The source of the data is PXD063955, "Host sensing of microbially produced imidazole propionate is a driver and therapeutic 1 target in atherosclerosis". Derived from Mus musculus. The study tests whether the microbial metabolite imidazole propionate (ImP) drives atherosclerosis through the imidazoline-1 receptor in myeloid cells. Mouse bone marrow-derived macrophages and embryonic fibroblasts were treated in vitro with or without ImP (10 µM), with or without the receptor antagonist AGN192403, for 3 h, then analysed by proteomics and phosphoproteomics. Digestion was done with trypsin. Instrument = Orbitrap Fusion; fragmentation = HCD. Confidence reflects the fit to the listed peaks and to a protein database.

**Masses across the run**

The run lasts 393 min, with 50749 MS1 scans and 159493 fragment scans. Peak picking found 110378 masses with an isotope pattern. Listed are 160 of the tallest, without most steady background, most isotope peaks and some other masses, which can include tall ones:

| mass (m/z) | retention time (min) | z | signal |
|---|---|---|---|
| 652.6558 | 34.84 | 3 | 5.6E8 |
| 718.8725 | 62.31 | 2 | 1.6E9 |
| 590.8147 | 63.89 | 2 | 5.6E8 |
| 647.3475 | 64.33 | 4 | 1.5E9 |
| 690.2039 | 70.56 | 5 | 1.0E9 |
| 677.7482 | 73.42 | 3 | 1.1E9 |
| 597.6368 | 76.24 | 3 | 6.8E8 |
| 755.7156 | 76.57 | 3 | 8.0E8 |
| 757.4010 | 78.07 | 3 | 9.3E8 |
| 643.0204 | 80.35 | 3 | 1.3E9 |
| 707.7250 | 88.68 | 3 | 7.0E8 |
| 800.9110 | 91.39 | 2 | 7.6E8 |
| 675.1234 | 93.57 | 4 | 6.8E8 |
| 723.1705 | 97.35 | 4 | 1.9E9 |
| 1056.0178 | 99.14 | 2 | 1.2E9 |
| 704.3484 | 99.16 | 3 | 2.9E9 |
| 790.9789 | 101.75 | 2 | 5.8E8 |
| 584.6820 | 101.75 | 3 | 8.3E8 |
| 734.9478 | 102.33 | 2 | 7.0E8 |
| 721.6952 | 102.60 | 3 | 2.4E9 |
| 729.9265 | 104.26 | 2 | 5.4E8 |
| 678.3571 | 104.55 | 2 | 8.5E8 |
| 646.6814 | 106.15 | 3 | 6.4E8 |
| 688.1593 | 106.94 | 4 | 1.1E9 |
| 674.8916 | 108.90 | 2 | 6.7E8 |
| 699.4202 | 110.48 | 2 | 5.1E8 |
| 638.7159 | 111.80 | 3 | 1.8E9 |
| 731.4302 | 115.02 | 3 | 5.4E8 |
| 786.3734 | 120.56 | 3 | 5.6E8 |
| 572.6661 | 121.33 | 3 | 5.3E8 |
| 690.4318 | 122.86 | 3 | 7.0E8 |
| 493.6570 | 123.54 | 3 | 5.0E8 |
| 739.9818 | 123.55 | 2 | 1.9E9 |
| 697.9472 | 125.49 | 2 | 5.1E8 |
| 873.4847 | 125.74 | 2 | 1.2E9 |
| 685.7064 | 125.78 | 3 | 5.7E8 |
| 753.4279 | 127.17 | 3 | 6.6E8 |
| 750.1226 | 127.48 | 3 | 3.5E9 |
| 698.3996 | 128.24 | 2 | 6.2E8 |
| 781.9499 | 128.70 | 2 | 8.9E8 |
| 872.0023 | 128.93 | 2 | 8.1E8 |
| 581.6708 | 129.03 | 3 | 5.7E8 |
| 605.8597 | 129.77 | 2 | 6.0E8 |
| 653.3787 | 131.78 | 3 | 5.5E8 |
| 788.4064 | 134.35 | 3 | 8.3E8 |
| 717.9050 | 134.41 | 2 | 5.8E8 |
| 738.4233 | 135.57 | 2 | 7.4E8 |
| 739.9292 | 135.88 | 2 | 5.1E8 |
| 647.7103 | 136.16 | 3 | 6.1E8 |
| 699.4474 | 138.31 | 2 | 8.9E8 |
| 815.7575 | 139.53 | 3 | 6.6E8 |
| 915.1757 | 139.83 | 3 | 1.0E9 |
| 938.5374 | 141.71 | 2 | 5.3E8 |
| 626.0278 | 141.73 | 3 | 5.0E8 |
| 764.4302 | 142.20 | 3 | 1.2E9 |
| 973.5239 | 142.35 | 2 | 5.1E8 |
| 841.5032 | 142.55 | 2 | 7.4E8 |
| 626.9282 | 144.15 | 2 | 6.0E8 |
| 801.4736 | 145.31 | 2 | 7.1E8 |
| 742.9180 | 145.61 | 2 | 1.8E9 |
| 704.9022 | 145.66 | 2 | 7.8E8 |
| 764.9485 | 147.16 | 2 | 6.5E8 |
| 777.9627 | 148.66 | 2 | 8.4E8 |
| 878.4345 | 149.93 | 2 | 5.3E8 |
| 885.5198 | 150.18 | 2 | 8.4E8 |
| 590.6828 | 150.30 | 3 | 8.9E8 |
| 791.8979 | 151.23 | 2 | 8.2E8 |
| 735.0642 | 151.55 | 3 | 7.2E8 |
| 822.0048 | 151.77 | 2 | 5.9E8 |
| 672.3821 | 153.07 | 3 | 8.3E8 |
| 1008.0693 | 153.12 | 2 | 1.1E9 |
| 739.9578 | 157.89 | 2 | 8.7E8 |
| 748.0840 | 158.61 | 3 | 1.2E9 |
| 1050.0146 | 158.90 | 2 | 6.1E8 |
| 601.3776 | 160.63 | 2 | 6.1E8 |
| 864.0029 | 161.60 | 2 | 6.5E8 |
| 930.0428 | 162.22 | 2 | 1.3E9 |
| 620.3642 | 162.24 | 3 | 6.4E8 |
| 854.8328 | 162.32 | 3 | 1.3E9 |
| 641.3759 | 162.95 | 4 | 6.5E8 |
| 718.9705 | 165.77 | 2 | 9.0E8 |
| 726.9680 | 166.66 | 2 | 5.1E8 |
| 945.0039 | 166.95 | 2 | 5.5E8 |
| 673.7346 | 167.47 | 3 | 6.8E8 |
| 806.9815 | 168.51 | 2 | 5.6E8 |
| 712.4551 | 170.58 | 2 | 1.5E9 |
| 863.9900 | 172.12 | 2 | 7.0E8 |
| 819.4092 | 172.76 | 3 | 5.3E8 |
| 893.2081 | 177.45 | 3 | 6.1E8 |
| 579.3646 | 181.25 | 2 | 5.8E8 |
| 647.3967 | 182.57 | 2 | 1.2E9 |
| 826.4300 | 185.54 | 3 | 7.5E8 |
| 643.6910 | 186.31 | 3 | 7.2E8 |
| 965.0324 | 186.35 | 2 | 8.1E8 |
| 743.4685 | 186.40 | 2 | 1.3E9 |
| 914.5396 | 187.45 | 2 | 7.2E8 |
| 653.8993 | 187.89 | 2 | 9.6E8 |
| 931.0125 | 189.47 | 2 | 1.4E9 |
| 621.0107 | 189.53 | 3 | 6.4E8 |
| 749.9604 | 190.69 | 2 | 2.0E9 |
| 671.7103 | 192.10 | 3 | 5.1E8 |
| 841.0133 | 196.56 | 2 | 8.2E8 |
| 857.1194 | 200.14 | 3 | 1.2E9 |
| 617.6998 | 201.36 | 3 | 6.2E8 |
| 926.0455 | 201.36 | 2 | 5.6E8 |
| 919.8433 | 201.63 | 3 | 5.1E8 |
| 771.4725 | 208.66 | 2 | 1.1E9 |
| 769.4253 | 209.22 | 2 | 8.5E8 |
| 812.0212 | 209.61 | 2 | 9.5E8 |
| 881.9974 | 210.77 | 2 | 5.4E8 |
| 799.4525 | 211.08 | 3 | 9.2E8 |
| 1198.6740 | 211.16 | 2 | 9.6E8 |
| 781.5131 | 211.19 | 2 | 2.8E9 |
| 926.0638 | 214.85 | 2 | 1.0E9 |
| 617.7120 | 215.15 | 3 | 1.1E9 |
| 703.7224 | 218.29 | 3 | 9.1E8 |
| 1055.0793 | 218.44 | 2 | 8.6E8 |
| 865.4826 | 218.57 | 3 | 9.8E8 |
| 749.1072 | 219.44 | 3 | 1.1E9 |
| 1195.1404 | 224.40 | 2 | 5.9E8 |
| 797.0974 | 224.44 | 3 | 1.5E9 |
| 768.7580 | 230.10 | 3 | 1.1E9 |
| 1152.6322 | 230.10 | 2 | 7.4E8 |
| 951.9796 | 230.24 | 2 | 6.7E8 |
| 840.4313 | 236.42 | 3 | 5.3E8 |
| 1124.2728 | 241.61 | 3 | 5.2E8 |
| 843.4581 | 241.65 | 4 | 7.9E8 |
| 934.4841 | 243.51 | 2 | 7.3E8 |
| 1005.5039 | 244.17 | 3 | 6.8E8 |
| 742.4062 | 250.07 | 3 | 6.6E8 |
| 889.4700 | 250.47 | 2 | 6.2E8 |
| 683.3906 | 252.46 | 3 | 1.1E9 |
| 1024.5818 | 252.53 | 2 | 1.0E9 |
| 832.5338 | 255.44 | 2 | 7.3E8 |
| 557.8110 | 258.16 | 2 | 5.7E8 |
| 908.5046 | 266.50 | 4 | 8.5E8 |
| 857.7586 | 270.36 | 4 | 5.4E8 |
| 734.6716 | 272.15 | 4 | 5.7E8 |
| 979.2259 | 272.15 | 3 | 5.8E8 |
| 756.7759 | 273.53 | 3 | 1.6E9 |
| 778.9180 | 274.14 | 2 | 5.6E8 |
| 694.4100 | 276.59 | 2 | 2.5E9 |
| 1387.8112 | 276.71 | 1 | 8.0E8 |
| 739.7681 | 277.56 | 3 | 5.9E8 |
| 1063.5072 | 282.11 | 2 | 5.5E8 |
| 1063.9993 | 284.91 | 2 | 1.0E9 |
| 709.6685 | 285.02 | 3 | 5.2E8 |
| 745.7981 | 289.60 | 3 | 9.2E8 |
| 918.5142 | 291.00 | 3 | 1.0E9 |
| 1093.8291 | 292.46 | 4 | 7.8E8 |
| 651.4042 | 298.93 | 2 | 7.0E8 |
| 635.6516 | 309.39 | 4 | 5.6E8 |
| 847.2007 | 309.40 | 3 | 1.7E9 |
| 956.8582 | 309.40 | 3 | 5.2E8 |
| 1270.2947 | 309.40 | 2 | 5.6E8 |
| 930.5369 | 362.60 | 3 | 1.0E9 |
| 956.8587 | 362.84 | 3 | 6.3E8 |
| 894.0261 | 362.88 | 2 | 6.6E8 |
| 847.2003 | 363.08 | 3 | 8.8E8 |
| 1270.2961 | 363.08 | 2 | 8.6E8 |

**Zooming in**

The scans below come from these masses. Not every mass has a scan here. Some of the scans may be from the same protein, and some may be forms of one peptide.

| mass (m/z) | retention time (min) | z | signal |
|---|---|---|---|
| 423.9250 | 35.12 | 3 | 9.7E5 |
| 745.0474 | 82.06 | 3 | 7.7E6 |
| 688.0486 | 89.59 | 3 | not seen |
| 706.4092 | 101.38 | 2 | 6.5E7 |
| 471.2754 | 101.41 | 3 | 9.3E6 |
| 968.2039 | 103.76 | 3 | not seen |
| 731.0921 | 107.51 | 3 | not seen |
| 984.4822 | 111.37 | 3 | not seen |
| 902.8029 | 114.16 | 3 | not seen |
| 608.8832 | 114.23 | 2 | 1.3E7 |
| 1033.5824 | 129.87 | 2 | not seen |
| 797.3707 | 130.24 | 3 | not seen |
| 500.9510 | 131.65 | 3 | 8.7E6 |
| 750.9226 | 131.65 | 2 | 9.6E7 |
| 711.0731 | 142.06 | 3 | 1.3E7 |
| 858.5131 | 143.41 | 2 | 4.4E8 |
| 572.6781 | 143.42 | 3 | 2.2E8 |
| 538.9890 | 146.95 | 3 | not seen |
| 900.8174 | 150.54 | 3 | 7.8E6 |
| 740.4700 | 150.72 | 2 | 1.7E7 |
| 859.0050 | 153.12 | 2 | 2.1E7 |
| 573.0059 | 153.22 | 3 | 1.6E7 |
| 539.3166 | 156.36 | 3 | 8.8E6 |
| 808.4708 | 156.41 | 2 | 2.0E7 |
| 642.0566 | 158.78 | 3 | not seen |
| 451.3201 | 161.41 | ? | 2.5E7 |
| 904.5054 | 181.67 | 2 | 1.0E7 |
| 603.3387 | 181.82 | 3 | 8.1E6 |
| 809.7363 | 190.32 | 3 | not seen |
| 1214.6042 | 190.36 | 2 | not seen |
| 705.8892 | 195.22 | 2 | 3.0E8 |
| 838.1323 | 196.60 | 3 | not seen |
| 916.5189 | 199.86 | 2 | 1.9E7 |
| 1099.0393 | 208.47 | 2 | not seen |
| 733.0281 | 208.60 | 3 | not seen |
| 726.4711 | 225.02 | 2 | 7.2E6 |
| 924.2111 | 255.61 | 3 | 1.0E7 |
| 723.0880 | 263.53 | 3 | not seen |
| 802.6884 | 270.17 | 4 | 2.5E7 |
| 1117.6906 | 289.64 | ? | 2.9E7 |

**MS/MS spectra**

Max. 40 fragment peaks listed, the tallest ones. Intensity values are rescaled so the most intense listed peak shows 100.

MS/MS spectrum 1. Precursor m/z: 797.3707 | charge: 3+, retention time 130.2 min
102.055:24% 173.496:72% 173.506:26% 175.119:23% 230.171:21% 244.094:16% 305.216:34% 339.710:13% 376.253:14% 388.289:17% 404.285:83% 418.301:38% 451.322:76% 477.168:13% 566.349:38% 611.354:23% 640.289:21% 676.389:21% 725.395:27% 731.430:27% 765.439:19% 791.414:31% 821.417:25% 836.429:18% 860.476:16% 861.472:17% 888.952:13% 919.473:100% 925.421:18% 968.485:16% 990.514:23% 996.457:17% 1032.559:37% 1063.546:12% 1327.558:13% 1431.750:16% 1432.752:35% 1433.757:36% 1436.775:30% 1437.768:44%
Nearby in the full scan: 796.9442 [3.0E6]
Suggested sequence: (+304.21)-LNEC(+57.02)LEGNC(+57.02)AEGVGMNYR - fairly confident, 90%
Source protein: Prothrombin (F2, P00735, Bos taurus), a common contaminant
Labelled peaks: 418.301 = b1, 305.216 = whole tag, 821.417 = b4, 102.055 = Imm-E, 175.119 = y1, 640.289 = y5, 925.421 = y8, 996.457 = y9, 1327.558 = y12, 1063.546 = b6

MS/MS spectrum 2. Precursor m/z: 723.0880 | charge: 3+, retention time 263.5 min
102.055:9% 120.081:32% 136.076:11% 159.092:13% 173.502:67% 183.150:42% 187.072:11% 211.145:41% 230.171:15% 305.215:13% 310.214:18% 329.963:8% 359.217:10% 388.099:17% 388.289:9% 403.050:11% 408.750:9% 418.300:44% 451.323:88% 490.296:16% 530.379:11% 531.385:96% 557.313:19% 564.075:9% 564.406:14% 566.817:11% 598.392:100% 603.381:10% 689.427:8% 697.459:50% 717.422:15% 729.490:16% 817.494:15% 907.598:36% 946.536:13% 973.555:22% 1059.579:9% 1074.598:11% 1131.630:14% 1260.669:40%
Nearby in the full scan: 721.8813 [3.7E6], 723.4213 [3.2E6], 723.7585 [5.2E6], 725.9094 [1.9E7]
Suggested sequence: (+304.21)-LLPTEDTGEPLVFK(+304.21) - confident, 99%
Source protein: Nucleolar pre-ribosomal-associated protein 1 (Urb1, Q571H0)
Labelled peaks: 598.392 = y2, 531.385 = b2, 451.323 = y1, 697.459 = y3, 418.300 = b1, 183.150 = int(LP-28), 211.145 = int(LP), 1260.669 = b9, 907.598 = y5, 120.081 = Imm-F, 973.555 = b6, 310.214 = int(PLV), 729.490 = b4, 717.422 = parent-17^3, 1131.630 = b8, 305.215 = whole tag, 187.072 = int(GE), 1074.598 = b7, 102.055 = Imm-E

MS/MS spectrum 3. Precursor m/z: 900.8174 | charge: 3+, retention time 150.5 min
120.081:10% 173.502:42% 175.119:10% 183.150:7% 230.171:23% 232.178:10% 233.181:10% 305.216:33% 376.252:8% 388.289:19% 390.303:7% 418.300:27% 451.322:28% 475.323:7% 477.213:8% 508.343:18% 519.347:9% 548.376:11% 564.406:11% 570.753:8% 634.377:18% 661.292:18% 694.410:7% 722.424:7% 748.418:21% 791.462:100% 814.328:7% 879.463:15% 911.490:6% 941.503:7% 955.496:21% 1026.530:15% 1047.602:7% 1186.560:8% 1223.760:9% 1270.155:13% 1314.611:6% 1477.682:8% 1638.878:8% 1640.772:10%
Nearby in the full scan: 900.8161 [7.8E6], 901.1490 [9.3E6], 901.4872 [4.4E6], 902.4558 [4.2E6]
Suggested sequence: (+304.21)-ITDNMFC(+57.02)AGYK(+304.21)PGEGK(+304.21) - confident, 99%
Source protein: Prothrombin (F2, P00735, Bos taurus), a common contaminant
Labelled peaks: 791.462 = y5, 305.216 = whole tag, 451.322 = y1, 418.300 = b1, 955.496 = b11^2, 748.418 = b4, 634.377 = b3, 508.343 = y2, 879.463 = b5, 1026.530 = b6, 120.081 = Imm-F, 519.347 = b2, 1223.760 = y6, 1186.560 = b7, 1477.682 = b10, 694.410 = y4, 390.303 = a1, 722.424 = y8^2, 1314.611 = b9, 911.490 = y11^2

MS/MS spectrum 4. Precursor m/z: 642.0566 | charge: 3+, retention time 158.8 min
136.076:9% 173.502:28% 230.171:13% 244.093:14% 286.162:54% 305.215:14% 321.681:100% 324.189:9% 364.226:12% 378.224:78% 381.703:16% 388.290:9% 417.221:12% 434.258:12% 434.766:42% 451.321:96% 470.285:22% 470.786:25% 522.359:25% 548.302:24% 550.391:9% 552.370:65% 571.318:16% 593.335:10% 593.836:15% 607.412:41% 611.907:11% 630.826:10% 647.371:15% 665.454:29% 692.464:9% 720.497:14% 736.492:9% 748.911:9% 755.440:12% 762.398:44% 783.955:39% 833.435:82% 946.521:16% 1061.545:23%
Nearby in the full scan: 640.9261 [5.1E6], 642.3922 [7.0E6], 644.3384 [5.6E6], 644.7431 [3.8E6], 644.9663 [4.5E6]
Suggested sequence: no reliable match

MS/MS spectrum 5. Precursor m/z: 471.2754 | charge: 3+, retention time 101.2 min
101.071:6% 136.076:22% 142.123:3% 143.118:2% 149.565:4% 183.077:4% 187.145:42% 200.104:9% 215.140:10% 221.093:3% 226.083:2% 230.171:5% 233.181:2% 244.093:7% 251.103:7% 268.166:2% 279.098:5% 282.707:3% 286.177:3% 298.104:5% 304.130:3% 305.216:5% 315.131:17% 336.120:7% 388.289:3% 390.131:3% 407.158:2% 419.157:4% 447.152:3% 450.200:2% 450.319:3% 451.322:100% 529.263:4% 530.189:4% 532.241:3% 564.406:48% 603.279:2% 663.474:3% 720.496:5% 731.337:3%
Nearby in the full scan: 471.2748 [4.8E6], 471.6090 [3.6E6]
Suggested sequence: TIAQDYGVLK(+304.21) - confident, 99%
Source protein: Peroxiredoxin-1 (Prdx1, P35700)
Labelled peaks: 451.322 = y1, 564.406 = y2, 187.145 = a2, 136.076 = Imm-Y, 315.131 = int(AQD), 215.140 = b2, 200.104 = int(AQ), 251.103 = int(DY-28), 336.120 = int(DYG), 244.093 = int(QD), 101.071 = Imm-Q, 279.098 = int(DY), 305.216 = whole tag, 720.496 = y4, 529.263 = b5, 221.093 = int(YG), 286.177 = b3, 282.707 = y2^2, 731.337 = b7-18, 663.474 = y3, 268.166 = b3-18, 407.158 = int(QDY)

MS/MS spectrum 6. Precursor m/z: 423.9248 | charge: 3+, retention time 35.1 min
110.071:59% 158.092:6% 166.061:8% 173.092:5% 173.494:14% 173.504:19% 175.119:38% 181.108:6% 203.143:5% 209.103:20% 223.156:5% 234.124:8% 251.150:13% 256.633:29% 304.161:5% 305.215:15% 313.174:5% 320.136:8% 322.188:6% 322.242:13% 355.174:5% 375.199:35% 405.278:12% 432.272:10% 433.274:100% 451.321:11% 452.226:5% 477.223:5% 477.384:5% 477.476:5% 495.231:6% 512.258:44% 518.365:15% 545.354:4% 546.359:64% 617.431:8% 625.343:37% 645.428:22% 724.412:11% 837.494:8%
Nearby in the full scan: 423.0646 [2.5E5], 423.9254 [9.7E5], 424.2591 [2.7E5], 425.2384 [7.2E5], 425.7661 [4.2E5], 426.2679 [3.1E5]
Suggested sequence: (+304.21)-QLVIHAER - confident, 99%
Source protein: Nucleolar pre-ribosomal-associated protein 1 (Urb1, Q571H0)
Labelled peaks: 433.274 = b1, 546.359 = b2, 110.071 = Imm-H, 512.258 = y4, 175.119 = y1, 625.343 = y5, 375.199 = y3, 256.633 = y4^2, 645.428 = b3, 209.103 = int(HA), 305.215 = whole tag, 518.365 = a2, 251.150 = int(IH), 405.278 = a1, 724.412 = y6, 837.494 = y7, 617.431 = a3, 495.231 = y4-17, 181.108 = int(HA-28), 158.092 = y1-17, 322.188 = int(IHA), 304.161 = y2, 223.156 = int(IH-28), 313.174 = y5^2

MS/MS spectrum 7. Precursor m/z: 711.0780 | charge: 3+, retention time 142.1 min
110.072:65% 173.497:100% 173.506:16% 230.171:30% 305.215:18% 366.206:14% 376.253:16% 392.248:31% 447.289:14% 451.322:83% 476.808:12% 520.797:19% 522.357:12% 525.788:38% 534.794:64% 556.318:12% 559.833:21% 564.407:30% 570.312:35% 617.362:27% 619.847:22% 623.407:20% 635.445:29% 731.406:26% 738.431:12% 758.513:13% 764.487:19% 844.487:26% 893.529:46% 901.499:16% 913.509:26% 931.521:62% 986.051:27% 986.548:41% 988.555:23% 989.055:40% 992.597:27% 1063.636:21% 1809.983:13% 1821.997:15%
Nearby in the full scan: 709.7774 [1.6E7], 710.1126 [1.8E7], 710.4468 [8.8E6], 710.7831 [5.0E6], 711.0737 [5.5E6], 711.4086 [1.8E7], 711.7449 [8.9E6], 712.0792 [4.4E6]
Suggested sequence: (+304.21)-SPQNLSHAVEEALK(+304.21) - fairly confident, 90%
Source protein: Symplekin (Sympk, Q80X82)
Labelled peaks: 451.322 = y1, 110.072 = Imm-H, 534.794 = b7^2, 931.521 = b6, 893.529 = y5, 525.788 = b7-18^2, 570.312 = b8^2, 392.248 = b1, 564.407 = y2, 635.445 = y3, 992.597 = y6, 617.362 = b3, 844.487 = b5, 731.406 = b4, 913.509 = b6-18, 619.847 = b9^2, 1063.636 = y7, 764.487 = y4, 305.215 = whole tag

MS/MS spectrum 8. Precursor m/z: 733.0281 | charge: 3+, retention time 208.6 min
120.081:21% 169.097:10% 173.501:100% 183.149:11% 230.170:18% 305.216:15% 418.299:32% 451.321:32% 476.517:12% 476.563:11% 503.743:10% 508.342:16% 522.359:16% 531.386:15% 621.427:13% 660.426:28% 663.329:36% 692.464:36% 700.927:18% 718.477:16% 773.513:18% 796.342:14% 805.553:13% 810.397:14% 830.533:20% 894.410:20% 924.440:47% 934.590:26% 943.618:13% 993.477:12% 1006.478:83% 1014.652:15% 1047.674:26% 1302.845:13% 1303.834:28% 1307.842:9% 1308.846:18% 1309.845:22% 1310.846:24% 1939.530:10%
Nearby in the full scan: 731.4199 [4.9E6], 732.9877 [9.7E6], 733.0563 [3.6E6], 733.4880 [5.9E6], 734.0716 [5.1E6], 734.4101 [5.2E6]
Suggested sequence: (+304.21)-DQDFNPAVPLAENFC(+57.02)R - fairly confident, 90%
Source protein: Prothrombin (F2, P00735, Bos taurus), a common contaminant
Labelled peaks: 1006.478 = y8, 924.440 = b5, 663.329 = b3, 120.081 = Imm-F, 305.216 = whole tag, 810.397 = b4, 796.342 = y6, 503.743 = y8^2

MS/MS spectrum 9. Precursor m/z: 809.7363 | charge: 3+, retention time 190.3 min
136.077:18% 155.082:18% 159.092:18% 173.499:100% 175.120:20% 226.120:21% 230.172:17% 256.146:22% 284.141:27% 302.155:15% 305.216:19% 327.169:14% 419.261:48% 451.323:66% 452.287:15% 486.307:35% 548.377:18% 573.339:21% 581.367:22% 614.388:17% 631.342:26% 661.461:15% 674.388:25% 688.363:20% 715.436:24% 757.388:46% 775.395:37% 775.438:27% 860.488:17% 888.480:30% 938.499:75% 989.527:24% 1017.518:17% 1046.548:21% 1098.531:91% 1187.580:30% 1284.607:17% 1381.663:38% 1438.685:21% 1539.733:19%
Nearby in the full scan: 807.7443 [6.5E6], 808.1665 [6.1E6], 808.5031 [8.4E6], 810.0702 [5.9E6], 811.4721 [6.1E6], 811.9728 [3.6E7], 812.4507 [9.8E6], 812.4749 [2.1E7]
Suggested sequence: (+304.21)-NPDGSITGPWC(+57.02)YTTSPTLR - confident, 99%
Source protein: Prothrombin (F2, P00735, Bos taurus), a common contaminant
Labelled peaks: 1098.531 = y9, 938.499 = y8, 419.261 = b1, 757.388 = b5-18, 1381.663 = y11, 775.395 = b5, 486.307 = y4, 888.480 = b6, 284.141 = int(PW), 775.438 = y7, 631.342 = b3, 674.388 = y6, 989.527 = b7, 256.146 = int(PW-28), 1046.548 = b8, 1438.685 = y12, 573.339 = y5, 688.363 = b4, 175.120 = y1, 305.216 = whole tag, 1539.733 = y13, 159.092 = Imm-W, 155.082 = int(GP), 136.077 = Imm-Y, 1284.607 = y10, 860.488 = a6

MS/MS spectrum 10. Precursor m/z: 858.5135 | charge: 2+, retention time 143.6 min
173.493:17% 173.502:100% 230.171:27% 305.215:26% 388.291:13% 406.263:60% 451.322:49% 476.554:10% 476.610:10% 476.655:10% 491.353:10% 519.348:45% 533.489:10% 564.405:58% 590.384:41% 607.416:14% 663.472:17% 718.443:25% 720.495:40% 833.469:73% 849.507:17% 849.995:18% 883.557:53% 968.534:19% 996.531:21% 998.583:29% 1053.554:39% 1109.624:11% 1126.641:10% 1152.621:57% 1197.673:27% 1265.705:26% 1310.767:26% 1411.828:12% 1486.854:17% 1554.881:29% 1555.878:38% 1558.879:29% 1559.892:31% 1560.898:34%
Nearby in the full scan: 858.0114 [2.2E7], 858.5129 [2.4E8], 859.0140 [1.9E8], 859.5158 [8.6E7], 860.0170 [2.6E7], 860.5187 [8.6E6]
Compared with scan 5, the neutral mass is about 304.21 Da heavier. Shared peaks include that scan's y1, y2, y3 and y4. Moved by the same mass: that scan's b2 to 519.348, b3 to 590.384, b5 to 833.469.
Suggested sequence: (+304.21)-TIAQDYGVLK(+304.21) - confident, 99%
Source protein: Peroxiredoxin-1 (Prdx1, P35700)
Labelled peaks: 833.469 = b5, 406.263 = b1, 564.405 = y2, 1152.621 = b8, 883.557 = y5, 451.322 = y1, 519.348 = b2, 590.384 = b3, 720.495 = y4, 1053.554 = b7, 998.583 = y6, 1197.673 = y8, 305.215 = whole tag, 1310.767 = y9, 1265.705 = b9, 718.443 = b4, 996.531 = b6, 968.534 = a6, 849.995 = parent-17^2, 849.507 = parent-18^2, 663.472 = y3, 1109.624 = y7-17, 1126.641 = y7, 491.353 = a2

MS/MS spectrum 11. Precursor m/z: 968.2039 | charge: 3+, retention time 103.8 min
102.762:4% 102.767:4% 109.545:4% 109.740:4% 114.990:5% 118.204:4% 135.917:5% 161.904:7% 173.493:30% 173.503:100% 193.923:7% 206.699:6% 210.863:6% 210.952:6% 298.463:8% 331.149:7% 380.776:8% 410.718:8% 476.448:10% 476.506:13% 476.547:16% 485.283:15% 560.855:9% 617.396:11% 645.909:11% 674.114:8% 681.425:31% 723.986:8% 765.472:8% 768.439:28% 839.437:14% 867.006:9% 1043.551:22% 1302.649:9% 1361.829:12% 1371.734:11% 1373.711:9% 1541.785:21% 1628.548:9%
Suggested sequence: (+304.21)-QK(+304.21)PTGIGAPAAC(+57.02)VSSTPSVPAAAR - fairly confident, 90%
Source protein: Symplekin (Sympk, Q80X82)
Labelled peaks: 681.425 = b8^2, 768.439 = y8, 1043.551 = y11, 1541.785 = y16, 485.283 = y5, 617.396 = b6^2, 645.909 = b7^2, 560.855 = b5^2, 1302.649 = y13, 765.472 = b10^2

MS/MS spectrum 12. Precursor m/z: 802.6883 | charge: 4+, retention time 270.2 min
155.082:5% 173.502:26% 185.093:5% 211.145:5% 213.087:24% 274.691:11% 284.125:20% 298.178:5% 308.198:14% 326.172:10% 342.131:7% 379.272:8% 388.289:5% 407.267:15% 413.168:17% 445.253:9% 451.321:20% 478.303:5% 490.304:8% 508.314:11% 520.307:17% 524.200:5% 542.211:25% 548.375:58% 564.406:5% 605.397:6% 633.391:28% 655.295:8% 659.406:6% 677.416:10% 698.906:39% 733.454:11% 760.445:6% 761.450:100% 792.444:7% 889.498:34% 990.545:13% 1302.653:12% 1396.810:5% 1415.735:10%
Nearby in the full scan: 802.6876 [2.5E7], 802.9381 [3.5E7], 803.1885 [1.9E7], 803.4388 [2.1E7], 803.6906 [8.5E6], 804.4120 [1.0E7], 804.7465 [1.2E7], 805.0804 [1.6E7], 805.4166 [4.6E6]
Suggested sequence: (+304.21)-GTGLQPGEEELPDIAPPLVTPDEPK(+304.21) - confident, 99%
Source protein: Ubiquitin carboxyl-terminal hydrolase 5 (Usp5, P56399)
Labelled peaks: 761.450 = b5, 548.375 = y2, 698.906 = y10^2, 889.498 = y5, 633.391 = b4, 542.211 = int(PGEEE), 213.087 = int(PD), 451.321 = y1, 284.125 = int(PGE), 413.168 = int(PGEE), 520.307 = b3, 407.267 = int(PPLV), 308.198 = int(PPL), 990.545 = y6, 1302.653 = b10, 274.691 = y2^2, 733.454 = a5, 508.314 = int(PPLVT), 1415.735 = b11, 677.416 = y3, 326.172 = int(LPD), 445.253 = y5^2, 655.295 = int(PGEEEL), 792.444 = y4, 342.131 = int(PDE), 659.406 = y3-18, 605.397 = a4, 155.082 = int(PG), 185.093 = int(PD-28), 1396.810 = y10, 211.145 = int(LP), 298.178 = int(VTP)

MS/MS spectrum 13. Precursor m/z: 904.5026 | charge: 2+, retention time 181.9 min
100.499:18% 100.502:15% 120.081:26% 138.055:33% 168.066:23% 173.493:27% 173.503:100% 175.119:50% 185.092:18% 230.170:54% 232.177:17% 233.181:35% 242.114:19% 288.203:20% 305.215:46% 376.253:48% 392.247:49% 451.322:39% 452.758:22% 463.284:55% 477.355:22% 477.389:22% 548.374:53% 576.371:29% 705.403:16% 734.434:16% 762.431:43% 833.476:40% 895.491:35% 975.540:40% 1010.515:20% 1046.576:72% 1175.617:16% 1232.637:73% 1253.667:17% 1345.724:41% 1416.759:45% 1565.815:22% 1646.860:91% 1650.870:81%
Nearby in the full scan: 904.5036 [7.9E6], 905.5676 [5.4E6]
Suggested sequence: (+304.21)-SALGEAAGAAGFNVLR - confident, 99%
Source protein: Heat shock 70 kDa protein 14 (Hspa14, Q99M31)
Labelled peaks: 1232.637 = y13, 1046.576 = y11, 463.284 = b2, 548.374 = a3, 175.119 = y1, 392.247 = b1, 305.215 = whole tag, 1416.759 = y15, 762.431 = b5, 1345.724 = y14, 975.540 = y10, 833.476 = b6, 895.491 = parent-18^2, 576.371 = b3, 120.081 = Imm-F, 452.758 = y9^2, 288.203 = y2, 705.403 = y6, 1175.617 = y12, 734.434 = a5

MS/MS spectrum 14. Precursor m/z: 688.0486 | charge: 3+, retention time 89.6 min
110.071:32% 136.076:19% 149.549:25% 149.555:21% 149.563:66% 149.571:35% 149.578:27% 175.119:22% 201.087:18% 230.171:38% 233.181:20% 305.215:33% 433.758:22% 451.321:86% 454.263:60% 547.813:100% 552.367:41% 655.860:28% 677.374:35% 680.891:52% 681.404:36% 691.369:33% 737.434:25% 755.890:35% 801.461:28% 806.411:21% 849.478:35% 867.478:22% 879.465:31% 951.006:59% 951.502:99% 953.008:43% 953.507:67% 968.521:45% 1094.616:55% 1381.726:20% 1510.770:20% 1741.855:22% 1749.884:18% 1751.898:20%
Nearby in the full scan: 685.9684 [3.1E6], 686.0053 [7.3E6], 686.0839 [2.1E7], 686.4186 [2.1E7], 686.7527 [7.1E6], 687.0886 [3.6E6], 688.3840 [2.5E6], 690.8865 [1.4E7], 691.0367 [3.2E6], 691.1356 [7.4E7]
Suggested sequence: (+304.21)-LRYEIDTGEETK(+304.21) - confident, 99%
Source protein: Heat shock 70 kDa protein 14 (Hspa14, Q99M31)
Labelled peaks: 547.813 = b6^2, 951.502 = y6-17, 451.321 = y1, 1094.616 = b6, 968.521 = y6, 552.367 = y2, 681.404 = y3, 755.890 = b10^2, 849.478 = b4-17, 305.215 = whole tag, 691.369 = b9^2, 867.478 = y5, 433.758 = b4^2, 806.411 = b11^2, 1510.770 = b10, 1381.726 = b9, 136.076 = Imm-Y

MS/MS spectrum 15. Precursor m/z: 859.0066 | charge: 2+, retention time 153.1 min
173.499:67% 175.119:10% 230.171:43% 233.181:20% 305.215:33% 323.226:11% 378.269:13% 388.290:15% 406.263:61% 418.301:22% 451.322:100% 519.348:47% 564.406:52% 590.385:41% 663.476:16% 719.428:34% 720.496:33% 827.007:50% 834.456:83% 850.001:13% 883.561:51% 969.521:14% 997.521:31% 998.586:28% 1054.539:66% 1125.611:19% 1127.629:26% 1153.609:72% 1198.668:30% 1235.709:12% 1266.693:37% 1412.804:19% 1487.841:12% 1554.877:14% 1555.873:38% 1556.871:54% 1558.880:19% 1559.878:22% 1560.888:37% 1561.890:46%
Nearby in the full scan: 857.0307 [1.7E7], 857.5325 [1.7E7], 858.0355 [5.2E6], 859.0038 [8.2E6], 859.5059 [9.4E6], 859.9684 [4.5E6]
Against scan 10, this peptide measures about 0.99 Da heavier. The peaks in common include scan 10's b2, b3, y1, y2, y3, y4, y5 and y6. Shifted by that mass: scan 10's b4 to 719.428, b5 to 834.456, b6 to 997.521, b7 to 1054.539, b8 to 1153.609.
Suggested sequence: (+304.21)-TIAQ(+0.98)DYGVLK(+304.21) - confident, 99%
Source protein: Peroxiredoxin-1 (Prdx1, P35700)
Labelled peaks: 451.322 = y1, 834.456 = b5, 1153.609 = b8, 1054.539 = b7, 406.263 = b1, 564.406 = y2, 883.561 = y5, 519.348 = b2, 590.385 = b3, 1266.693 = b9, 719.428 = b4, 720.496 = y4, 305.215 = whole tag, 997.521 = b6, 1198.668 = y8, 998.586 = y6, 1127.629 = y7, 1125.611 = a8, 663.476 = y3, 969.521 = a6, 378.269 = a1, 850.001 = parent-18^2

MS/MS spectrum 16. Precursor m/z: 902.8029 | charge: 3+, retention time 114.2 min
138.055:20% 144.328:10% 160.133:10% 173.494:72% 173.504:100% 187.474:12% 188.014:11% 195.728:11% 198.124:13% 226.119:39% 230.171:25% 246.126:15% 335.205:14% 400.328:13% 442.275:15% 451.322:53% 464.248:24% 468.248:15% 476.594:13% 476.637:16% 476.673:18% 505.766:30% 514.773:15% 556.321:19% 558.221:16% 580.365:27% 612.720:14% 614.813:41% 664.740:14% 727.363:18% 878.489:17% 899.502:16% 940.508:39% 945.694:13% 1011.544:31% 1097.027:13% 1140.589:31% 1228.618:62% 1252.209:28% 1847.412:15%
Suggested sequence: (+304.21)-HGGLEETAEPQLEASC(+57.02)LEK(+304.21) - confident, 99%
Source protein: Nucleolar pre-ribosomal-associated protein 1 (Urb1, Q571H0)
Labelled peaks: 1228.618 = b9, 451.322 = y1, 614.813 = b9^2, 226.119 = int(PQ), 940.508 = y5, 1140.589 = y7, 1011.544 = y6, 505.766 = b7-18^2, 580.365 = y2, 464.248 = b6^2, 556.321 = b3, 727.363 = b11^2, 514.773 = b7^2, 442.275 = b1, 468.248 = int(EPQL), 335.205 = b4^2, 198.124 = int(PQ-28)

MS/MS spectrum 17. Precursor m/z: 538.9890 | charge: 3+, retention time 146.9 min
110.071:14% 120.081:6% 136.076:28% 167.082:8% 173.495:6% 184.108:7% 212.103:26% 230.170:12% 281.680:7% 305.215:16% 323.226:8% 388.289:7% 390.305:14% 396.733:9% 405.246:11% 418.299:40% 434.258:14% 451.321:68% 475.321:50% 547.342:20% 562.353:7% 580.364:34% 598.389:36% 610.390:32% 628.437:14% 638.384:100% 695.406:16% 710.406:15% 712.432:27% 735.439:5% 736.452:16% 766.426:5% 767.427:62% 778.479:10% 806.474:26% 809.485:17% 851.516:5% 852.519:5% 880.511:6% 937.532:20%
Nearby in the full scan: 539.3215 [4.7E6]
Suggested sequence: (+304.21)-IGYPAPNFK(+304.21) - confident, 99%
Source protein: Peroxiredoxin-1 (Prdx1, P35700)
Labelled peaks: 638.384 = b3, 451.321 = y1, 475.321 = b2, 418.299 = b1, 598.389 = y2, 610.390 = a3, 136.076 = Imm-Y, 712.432 = y3, 806.474 = b5, 212.103 = int(PN), 809.485 = y4, 305.215 = whole tag, 695.406 = y3-17, 390.305 = a1, 405.246 = y4^2, 778.479 = a5, 396.733 = y4-17^2, 184.108 = int(PN-28), 120.081 = Imm-F, 735.439 = b4

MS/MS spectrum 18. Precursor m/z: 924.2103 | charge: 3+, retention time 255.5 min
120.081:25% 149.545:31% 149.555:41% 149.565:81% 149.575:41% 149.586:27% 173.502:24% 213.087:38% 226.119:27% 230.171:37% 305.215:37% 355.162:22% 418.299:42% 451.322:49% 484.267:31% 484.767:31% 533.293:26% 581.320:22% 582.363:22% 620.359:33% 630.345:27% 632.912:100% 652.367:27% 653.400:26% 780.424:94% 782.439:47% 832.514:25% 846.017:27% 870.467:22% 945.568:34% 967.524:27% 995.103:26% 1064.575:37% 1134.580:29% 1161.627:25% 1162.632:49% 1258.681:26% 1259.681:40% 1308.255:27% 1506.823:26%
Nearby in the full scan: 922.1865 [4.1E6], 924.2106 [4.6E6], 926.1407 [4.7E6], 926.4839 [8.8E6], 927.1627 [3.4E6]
Suggested sequence: (+304.21)-LSDVLK(+304.21)PLTDAQVEAMK(+304.21) - confident, 99%
Source protein: Symplekin (Sympk, Q80X82)
Labelled peaks: 632.912 = b6^2, 451.322 = y1, 782.439 = y4, 418.299 = b1, 305.215 = whole tag, 945.568 = b12^2, 620.359 = b3, 846.017 = b10^2, 653.400 = y3, 1506.823 = y11, 995.103 = b13^2, 832.514 = b5, 582.363 = y2

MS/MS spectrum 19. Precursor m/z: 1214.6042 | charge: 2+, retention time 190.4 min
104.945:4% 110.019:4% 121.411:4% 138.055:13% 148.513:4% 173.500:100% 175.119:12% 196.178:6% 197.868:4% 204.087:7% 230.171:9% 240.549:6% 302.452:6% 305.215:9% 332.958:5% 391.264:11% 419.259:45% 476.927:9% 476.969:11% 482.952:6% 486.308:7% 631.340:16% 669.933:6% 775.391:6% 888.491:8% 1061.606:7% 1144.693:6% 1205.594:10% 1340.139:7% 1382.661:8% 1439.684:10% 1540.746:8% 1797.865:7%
Suggested sequence: (+304.21)-NPDGSITGPWC(+57.02)YTTSPTLR with an M+1 precursor - fairly confident, 90%
Source protein: Prothrombin (F2, P00735, Bos taurus), a common contaminant
Labelled peaks: 419.259 = b1, 631.340 = b3, 175.119 = y1, 391.264 = a1, 1205.594 = parent-17^2, 305.215 = whole tag, 888.491 = b6, 486.308 = y4, 775.391 = b5

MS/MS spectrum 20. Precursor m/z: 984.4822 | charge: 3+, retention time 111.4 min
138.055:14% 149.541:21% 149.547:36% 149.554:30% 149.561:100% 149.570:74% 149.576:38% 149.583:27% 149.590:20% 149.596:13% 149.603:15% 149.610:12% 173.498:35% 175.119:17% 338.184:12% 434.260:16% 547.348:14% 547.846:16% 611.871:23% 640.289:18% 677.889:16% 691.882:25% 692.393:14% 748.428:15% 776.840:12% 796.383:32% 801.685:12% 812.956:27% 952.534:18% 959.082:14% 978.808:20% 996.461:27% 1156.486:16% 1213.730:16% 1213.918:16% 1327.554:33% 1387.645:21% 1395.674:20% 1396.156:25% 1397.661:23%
Compared with scan 1, this peptide measures about 561.33 Da heavier. Shared peaks include that scan's y1, y5, y9 and y12.
Suggested sequence: (+304.21)-EK(+304.21)LNEC(+57.02)LEGNC(+57.02)AEGVGMNYR - confident, 99%
Source protein: Prothrombin (F2, P00735, Bos taurus), a common contaminant
Labelled peaks: 1327.554 = y12, 796.383 = y7, 812.956 = b8^2, 996.461 = y9, 691.882 = b6^2, 611.871 = b5^2, 978.808 = parent-17^3, 640.289 = y5, 175.119 = y1, 1156.486 = y10, 434.260 = b1, 547.846 = b4^2 M+1, 748.428 = b7^2, 547.348 = b4^2, 338.184 = y2, 776.840 = y14-17^2

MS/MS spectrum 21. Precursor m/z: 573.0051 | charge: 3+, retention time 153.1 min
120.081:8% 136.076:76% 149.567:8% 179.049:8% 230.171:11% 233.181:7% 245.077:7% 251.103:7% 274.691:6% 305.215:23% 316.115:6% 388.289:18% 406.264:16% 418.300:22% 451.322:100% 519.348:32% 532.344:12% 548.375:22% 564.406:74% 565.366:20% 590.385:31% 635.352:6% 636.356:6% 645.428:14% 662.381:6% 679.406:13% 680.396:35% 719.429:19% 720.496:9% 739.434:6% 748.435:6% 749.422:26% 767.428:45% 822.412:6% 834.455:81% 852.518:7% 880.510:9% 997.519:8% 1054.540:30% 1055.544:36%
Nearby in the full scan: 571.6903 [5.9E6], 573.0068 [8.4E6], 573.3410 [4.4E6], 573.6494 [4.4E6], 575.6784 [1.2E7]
The same neutral mass as scan 15, at another charge and at about the same time. The peaks in common include that scan's b3, b4, b5, b6, b7, y1, y2 and y4.
Suggested sequence: (+304.21)-TIAQ(+0.98)DYGVLK(+304.21) - confident, 99%
Source protein: Peroxiredoxin-1 (Prdx1, P35700)
Labelled peaks: 451.322 = y1, 834.455 = b5, 136.076 = Imm-Y, 564.406 = y2, 1055.544 = b7 M+1, 519.348 = b2, 590.385 = b3, 1054.540 = b7, 305.215 = whole tag, 719.429 = b4, 406.264 = b1, 720.496 = y4, 997.519 = b6, 245.077 = int(Q(+0.98)D), 316.115 = int(AQ(+0.98)D)

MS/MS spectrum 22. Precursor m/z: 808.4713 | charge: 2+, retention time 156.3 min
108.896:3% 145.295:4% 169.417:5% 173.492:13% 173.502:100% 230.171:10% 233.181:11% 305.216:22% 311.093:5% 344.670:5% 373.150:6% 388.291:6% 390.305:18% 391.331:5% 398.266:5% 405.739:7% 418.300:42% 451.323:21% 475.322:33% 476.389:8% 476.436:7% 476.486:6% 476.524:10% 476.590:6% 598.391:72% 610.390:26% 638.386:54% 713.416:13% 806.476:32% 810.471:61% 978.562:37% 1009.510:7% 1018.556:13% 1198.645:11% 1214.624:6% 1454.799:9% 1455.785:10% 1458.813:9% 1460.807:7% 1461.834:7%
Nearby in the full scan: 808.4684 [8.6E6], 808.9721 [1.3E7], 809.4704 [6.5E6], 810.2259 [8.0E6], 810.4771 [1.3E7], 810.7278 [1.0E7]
Relative to scan 17, this peptide measures about 0.98 Da heavier. The peaks in common include that scan's b1, b2, b3, b5, y1 and y2. Shifted by that mass, divided by the ion's charge: that scan's y3 to 713.416, y4 to 810.471, y4^2 to 405.739.
Suggested sequence: (+304.21)-IGYPAPN(+0.98)FK(+304.21) - confident, 99%
Source protein: Peroxiredoxin-1 (Prdx1, P35700)
Labelled peaks: 598.391 = y2, 810.471 = y4, 638.386 = b3, 418.300 = b1, 978.562 = y6, 475.322 = b2, 806.476 = b5, 610.390 = a3, 305.216 = whole tag, 451.323 = y1, 390.305 = a1, 1018.556 = b7, 713.416 = y3, 1198.645 = y8, 405.739 = y4^2

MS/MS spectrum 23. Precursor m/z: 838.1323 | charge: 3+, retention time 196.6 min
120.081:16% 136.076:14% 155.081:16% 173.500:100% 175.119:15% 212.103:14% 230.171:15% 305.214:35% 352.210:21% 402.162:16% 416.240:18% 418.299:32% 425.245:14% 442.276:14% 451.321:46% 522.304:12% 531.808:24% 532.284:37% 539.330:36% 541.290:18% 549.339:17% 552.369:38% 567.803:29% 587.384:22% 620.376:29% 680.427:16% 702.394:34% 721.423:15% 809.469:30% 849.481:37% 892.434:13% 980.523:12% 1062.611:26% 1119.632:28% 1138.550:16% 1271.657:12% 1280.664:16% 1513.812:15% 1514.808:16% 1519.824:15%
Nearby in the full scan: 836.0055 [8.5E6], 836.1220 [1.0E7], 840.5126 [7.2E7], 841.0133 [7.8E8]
Suggested sequence: (+304.21)-LMATQMTAAGLGPGVEQTK(+304.21) - confident, 99%
Source protein: Symplekin (Sympk, Q80X82)
Labelled peaks: 451.321 = y1, 552.369 = y2, 849.481 = b5, 305.214 = whole tag, 418.299 = b1, 809.469 = y4, 620.376 = b3, 1119.632 = y8, 1062.611 = y7, 531.808 = y7^2, 549.339 = b2, 1280.664 = b10, 680.427 = y3, 721.423 = b4, 212.103 = int(GPG), 980.523 = b6

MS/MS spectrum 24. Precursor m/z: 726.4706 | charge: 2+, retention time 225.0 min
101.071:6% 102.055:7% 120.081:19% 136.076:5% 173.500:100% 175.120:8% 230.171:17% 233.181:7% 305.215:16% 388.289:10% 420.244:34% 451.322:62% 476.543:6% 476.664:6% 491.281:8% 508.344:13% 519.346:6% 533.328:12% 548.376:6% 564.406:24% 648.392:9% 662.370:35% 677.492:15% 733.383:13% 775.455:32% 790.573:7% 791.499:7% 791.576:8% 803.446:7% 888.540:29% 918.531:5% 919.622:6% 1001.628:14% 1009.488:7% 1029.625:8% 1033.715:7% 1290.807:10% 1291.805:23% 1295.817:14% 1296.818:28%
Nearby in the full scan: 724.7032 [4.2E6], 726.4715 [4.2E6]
Suggested sequence: (+304.21)-DIELLLK(+304.21) - fairly confident, 95%
Source protein: Symplekin (Sympk, Q80X82) (or a close relative)
Labelled peaks: 451.322 = y1, 662.370 = b3, 420.244 = b1, 775.455 = b4, 888.540 = b5, 564.406 = y2, 305.215 = whole tag, 677.492 = y3, 1001.628 = b6, 508.344 = y6-17^2, 533.328 = b2, 790.573 = y4, 102.055 = Imm-E, 919.622 = y5

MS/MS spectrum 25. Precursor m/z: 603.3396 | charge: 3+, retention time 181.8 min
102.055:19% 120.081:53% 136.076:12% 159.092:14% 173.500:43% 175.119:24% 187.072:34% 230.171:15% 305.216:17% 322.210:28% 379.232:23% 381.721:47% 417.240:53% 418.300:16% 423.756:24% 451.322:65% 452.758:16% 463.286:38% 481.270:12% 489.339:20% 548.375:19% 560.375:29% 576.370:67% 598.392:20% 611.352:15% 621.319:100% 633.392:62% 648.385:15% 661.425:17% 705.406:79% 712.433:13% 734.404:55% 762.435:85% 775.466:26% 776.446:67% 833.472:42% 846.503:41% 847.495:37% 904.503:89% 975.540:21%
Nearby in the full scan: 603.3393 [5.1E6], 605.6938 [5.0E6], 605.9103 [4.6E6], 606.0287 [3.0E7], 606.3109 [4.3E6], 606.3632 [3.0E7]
The same neutral mass as scan 13, in a different charge state and at about the same time. Recurring here: that scan's b2, b3, b5, b6, y1, y6, y9^2 and y10.
Suggested sequence: (+304.21)-SALGEAAGAAGFNVLR - confident, 99%
Source protein: Heat shock 70 kDa protein 14 (Hspa14, Q99M31)
Labelled peaks: 904.503 = b7, 762.435 = b5, 705.406 = y6, 776.446 = y7, 576.370 = b3, 633.392 = b4, 120.081 = Imm-F, 833.472 = b6, 463.286 = b2, 187.072 = int(GE), 175.119 = y1, 975.540 = y10, 548.375 = a3, 102.055 = Imm-E, 305.216 = whole tag, 452.758 = y9^2, 648.385 = y5

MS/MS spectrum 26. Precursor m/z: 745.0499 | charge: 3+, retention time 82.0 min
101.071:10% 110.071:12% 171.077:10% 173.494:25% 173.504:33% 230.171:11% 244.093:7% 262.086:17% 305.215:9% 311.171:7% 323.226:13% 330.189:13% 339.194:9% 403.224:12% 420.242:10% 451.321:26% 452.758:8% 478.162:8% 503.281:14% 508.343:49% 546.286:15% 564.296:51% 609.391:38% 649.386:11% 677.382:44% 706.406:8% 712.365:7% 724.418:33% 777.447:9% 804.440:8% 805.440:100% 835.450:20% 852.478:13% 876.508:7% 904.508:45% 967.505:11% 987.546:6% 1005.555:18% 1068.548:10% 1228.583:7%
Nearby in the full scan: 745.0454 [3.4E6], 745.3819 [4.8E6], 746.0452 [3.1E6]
Suggested sequence: (+304.21)-DGSLQVTC(+57.02)TDQDTGK(+304.21) - confident, 99%
Source protein: Heat shock 70 kDa protein 14 (Hspa14, Q99M31)
Labelled peaks: 805.440 = b5, 564.296 = b3, 508.343 = y2, 904.508 = b6, 677.382 = b4, 609.391 = y3, 724.418 = y4, 451.321 = y1, 835.450 = y5-17, 1005.555 = b7, 262.086 = int(TC(+57.02)), 546.286 = b3-18, 852.478 = y5, 967.505 = y6, 649.386 = a4, 1068.548 = y7, 420.242 = b1, 101.071 = Imm-Q, 305.215 = whole tag, 777.447 = a5, 478.162 = int(TC(+57.02)TD), 706.406 = y4-18, 1228.583 = y8, 876.508 = a6, 244.093 = int(DQ), 987.546 = b7-18

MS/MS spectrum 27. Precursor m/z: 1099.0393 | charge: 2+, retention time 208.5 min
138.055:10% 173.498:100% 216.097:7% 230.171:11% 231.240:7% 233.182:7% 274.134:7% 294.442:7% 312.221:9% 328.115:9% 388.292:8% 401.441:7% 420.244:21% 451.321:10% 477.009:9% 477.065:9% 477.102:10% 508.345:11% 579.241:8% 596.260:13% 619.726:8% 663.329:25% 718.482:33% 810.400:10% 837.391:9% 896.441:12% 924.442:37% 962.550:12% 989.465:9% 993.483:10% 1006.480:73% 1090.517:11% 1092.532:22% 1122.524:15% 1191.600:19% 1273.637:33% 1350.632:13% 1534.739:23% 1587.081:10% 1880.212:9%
Same neutral mass as scan 8, at another charge and at about the same time. Recurring here: scan 8's b3, b4, b5 and y8.
Suggested sequence: (+304.21)-DQDFNPAVPLAENFC(+57.02)R - fairly confident, 90%
Source protein: Prothrombin (F2, P00735, Bos taurus), a common contaminant
Labelled peaks: 1006.480 = y8, 924.442 = b5, 1273.637 = y11, 663.329 = b3, 1534.739 = y13, 1092.532 = b7, 420.244 = b1, 1191.600 = b8, 596.260 = y4, 896.441 = a5, 1090.517 = parent-17^2, 810.400 = b4, 579.241 = y4-17

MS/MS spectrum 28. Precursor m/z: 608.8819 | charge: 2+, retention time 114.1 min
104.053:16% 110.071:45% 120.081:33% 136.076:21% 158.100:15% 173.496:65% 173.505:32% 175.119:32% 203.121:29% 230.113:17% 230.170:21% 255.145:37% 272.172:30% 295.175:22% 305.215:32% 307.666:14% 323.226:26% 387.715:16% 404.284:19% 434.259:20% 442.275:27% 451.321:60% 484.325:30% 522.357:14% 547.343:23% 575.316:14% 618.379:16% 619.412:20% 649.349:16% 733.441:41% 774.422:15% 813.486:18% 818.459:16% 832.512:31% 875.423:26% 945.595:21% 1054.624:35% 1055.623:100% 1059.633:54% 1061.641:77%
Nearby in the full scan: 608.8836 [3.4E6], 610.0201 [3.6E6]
Suggested sequence: (+304.21)-VTVEVIPR - confident, 99%
Source protein: Prothrombin (F2, P00735, Bos taurus), a common contaminant
Labelled peaks: 733.441 = b4, 255.145 = y2-17, 305.215 = whole tag, 175.119 = y1, 832.512 = b5, 484.325 = y4, 272.172 = y2, 945.595 = b6, 404.284 = b1, 813.486 = y7

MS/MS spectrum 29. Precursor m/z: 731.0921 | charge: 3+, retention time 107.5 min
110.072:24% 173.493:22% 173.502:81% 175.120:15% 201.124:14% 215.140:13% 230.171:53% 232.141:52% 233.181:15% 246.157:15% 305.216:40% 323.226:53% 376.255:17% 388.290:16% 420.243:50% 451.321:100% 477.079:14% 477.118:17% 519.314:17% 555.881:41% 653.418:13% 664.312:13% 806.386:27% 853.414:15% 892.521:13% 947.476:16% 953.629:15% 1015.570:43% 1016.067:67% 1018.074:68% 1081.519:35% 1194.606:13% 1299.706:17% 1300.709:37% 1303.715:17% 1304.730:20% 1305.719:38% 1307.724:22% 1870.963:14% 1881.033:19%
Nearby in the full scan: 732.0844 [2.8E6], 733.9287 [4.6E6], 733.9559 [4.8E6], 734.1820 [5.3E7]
Suggested sequence: (+304.21)-DVC(+57.02)SSLDLNK(+304.21)K(+304.21) - confident, 99%
Source protein: Nucleolar pre-ribosomal-associated protein 1 (Urb1, Q571H0)
Labelled peaks: 451.321 = y1, 420.243 = b1, 555.881 = y4^2, 305.216 = whole tag, 1081.519 = b7, 519.314 = b2, 853.414 = b5, 1194.606 = b8

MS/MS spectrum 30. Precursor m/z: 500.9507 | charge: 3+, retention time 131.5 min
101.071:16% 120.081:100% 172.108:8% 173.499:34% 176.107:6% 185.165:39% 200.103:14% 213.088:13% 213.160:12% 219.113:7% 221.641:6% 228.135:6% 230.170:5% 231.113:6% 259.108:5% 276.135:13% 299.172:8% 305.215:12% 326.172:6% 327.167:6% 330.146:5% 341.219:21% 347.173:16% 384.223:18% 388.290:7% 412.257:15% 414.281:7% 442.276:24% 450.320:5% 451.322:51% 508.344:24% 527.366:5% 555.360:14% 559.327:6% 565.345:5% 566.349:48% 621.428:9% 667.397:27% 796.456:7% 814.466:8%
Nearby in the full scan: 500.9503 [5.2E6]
Suggested sequence: LVQAFQFTDK(+304.21) - confident, 99%
Source protein: Peroxiredoxin-1 (Prdx1, P35700)
Labelled peaks: 120.081 = Imm-F, 451.322 = y1, 566.349 = y2, 185.165 = a2, 667.397 = y3, 341.219 = b3, 101.071 = Imm-Q, 347.173 = int(QAF), 412.257 = b4, 200.103 = int(QA), 276.135 = int(FQ), 305.215 = whole tag, 213.160 = b2, 172.108 = int(QA-28), 299.172 = int(VQA), 814.466 = y4, 796.456 = y4-18, 219.113 = int(AF), 228.135 = int(VQ), 559.327 = b5

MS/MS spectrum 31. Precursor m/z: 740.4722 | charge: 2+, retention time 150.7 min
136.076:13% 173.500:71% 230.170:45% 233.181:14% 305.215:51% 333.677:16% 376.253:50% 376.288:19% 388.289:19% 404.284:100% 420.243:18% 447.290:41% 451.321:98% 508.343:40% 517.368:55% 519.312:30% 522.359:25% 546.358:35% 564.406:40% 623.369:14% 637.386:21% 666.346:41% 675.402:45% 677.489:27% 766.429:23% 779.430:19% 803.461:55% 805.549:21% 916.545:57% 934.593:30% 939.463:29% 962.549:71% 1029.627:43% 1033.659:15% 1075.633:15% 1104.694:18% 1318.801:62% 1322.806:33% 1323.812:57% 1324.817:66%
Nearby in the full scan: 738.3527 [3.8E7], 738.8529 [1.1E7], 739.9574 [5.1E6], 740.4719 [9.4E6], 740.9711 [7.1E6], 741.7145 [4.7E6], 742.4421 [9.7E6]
Suggested sequence: (+304.21)-AAVEQLLK(+304.21) - confident, 99%
Source protein: Symplekin (Sympk, Q80X82)
Labelled peaks: 451.321 = y1, 916.545 = b6, 803.461 = b5, 305.215 = whole tag, 376.253 = b1, 675.402 = b4, 1029.627 = b7, 447.290 = b2, 564.406 = y2, 546.358 = b3, 934.593 = y5, 677.489 = y3, 805.549 = y4, 1104.694 = y7, 1033.659 = y6

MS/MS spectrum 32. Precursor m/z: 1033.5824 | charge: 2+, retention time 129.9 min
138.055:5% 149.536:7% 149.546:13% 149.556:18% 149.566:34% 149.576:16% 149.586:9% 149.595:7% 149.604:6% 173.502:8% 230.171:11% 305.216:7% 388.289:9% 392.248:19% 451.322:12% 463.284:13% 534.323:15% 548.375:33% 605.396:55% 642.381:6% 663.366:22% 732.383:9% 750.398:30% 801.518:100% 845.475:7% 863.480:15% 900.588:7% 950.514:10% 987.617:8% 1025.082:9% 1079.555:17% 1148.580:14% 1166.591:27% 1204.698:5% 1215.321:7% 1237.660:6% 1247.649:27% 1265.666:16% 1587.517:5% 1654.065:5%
Suggested sequence: (+304.21)-SAAESISESVPVGPK(+304.21) - confident, 99%
Source protein: Ubiquitin carboxyl-terminal hydrolase 5 (Usp5, P56399)
Labelled peaks: 801.518 = y5, 605.396 = y3, 548.375 = y2, 750.398 = b5, 1247.649 = b10-18, 1166.591 = b9, 663.366 = b4, 392.248 = b1, 1079.555 = b8, 1265.666 = b10, 534.323 = b3, 863.480 = b6, 1148.580 = b9-18, 463.284 = b2, 451.322 = y1, 950.514 = b7, 1025.082 = parent-17^2, 732.383 = b5-18, 987.617 = y7, 845.475 = b6-18, 305.216 = whole tag, 900.588 = y6, 1237.660 = a10

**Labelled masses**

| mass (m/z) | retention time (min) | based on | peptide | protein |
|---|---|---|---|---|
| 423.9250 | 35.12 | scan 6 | (+304.21)-QLVIHAER | Urb1 |
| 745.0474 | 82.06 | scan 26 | (+304.21)-DGSLQVTC(+57.02)TDQDTGK(+304.21) | Hspa14 |
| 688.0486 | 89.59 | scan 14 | (+304.21)-LRYEIDTGEETK(+304.21) | Hspa14 |
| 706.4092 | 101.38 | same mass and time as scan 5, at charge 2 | TIAQDYGVLK(+304.21) | Prdx1 |
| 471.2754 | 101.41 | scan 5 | TIAQDYGVLK(+304.21) | Prdx1 |
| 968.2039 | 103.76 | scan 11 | (+304.21)-QK(+304.21)PTGIGAPAAC(+57.02)VSSTPSVPAAAR | Sympk |
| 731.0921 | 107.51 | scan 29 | (+304.21)-DVC(+57.02)SSLDLNK(+304.21)K(+304.21) | Urb1 |
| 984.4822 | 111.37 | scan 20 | (+304.21)-EK(+304.21)LNEC(+57.02)LEGNC(+57.02)AEGVGMNYR | F2 of Bos taurus, a contaminant |
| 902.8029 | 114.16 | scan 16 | (+304.21)-HGGLEETAEPQLEASC(+57.02)LEK(+304.21) | Urb1 |
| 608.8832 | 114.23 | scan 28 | (+304.21)-VTVEVIPR | F2 of Bos taurus, a contaminant |
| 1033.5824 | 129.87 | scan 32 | (+304.21)-SAAESISESVPVGPK(+304.21) | Usp5 |
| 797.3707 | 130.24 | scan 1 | (+304.21)-LNEC(+57.02)LEGNC(+57.02)AEGVGMNYR | F2 of Bos taurus, a contaminant |
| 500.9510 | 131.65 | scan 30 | LVQAFQFTDK(+304.21) | Prdx1 |
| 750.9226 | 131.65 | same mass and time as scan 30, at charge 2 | LVQAFQFTDK(+304.21) | Prdx1 |
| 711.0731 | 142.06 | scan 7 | (+304.21)-SPQNLSHAVEEALK(+304.21) | Sympk |
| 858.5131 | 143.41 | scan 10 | (+304.21)-TIAQDYGVLK(+304.21) | Prdx1 |
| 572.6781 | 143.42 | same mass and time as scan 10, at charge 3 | (+304.21)-TIAQDYGVLK(+304.21) | Prdx1 |
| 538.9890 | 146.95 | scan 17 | (+304.21)-IGYPAPNFK(+304.21) | Prdx1 |
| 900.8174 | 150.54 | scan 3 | (+304.21)-ITDNMFC(+57.02)AGYK(+304.21)PGEGK(+304.21) | F2 of Bos taurus, a contaminant |
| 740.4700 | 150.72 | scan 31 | (+304.21)-AAVEQLLK(+304.21) | Sympk |
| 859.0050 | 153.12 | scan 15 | (+304.21)-TIAQ(+0.98)DYGVLK(+304.21) | Prdx1 |
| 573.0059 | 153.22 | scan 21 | (+304.21)-TIAQ(+0.98)DYGVLK(+304.21) | Prdx1 |
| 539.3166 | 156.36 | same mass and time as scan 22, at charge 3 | (+304.21)-IGYPAPN(+0.98)FK(+304.21) | Prdx1 |
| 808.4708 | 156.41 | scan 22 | (+304.21)-IGYPAPN(+0.98)FK(+304.21) | Prdx1 |
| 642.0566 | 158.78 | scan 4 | unknown | - |
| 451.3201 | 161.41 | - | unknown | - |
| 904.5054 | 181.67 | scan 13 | (+304.21)-SALGEAAGAAGFNVLR | Hspa14 |
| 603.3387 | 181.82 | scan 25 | (+304.21)-SALGEAAGAAGFNVLR | Hspa14 |
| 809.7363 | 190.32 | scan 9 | (+304.21)-NPDGSITGPWC(+57.02)YTTSPTLR | F2 of Bos taurus, a contaminant |
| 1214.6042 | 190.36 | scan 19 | (+304.21)-NPDGSITGPWC(+57.02)YTTSPTLR with an M+1 precursor | F2 of Bos taurus, a contaminant |
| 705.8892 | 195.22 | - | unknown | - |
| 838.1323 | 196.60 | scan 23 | (+304.21)-LMATQMTAAGLGPGVEQTK(+304.21) | Sympk |
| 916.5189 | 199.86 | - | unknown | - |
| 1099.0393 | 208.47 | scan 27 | (+304.21)-DQDFNPAVPLAENFC(+57.02)R | F2 of Bos taurus, a contaminant |
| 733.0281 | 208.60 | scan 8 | (+304.21)-DQDFNPAVPLAENFC(+57.02)R | F2 of Bos taurus, a contaminant |
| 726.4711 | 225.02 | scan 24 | (+304.21)-DIELLLK(+304.21) | Sympk (or a close relative) |
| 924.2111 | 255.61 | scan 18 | (+304.21)-LSDVLK(+304.21)PLTDAQVEAMK(+304.21) | Sympk |
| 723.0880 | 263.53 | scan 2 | (+304.21)-LLPTEDTGEPLVFK(+304.21) | Urb1 |
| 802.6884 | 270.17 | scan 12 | (+304.21)-GTGLQPGEEELPDIAPPLVTPDEPK(+304.21) | Usp5 |
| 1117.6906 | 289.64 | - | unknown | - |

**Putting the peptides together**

- Scans 1, 3, 8, 9, 19, 20, 27 and 28: 6 peptides of Prothrombin (F2, P00735, Bos taurus), a common contaminant. These scans cover residues 99-118, 160-178, 192-199, 249-264 and 547-562 of its 625 residues.
- Scans 2, 6, 16 and 29: 4 peptides of Nucleolar pre-ribosomal-associated protein 1 (Urb1, Q571H0). These scans cover residues 167-177, 962-969, 1612-1625 and 2035-2053 of its 2274 residues.
- Scans 5, 10, 15, 17, 21, 22 and 30: 3 peptides of Peroxiredoxin-1 (Prdx1, P35700). These scans cover residues 8-16, 111-120 and 159-168 of its 199 residues.
- Scans 7, 11, 18, 23, 24 and 31: 6 peptides of Symplekin (Sympk, Q80X82). These scans cover residues 103-109, 234-241, 452-470, 546-562, 1173-1196 and 1260-1273 of its 1288 residues. 1 of the peptides could also come from a close relative.
- Scans 12 and 32: 2 peptides of Ubiquitin carboxyl-terminal hydrolase 5 (Usp5, P56399). These scans cover residues 604-628 and 779-793 of its 858 residues.
- Scans 13, 14, 25 and 26: 3 peptides of Heat shock 70 kDa protein 14 (Hspa14, Q99M31). These scans cover residues 98-109, 153-168 and 485-499 of its 509 residues.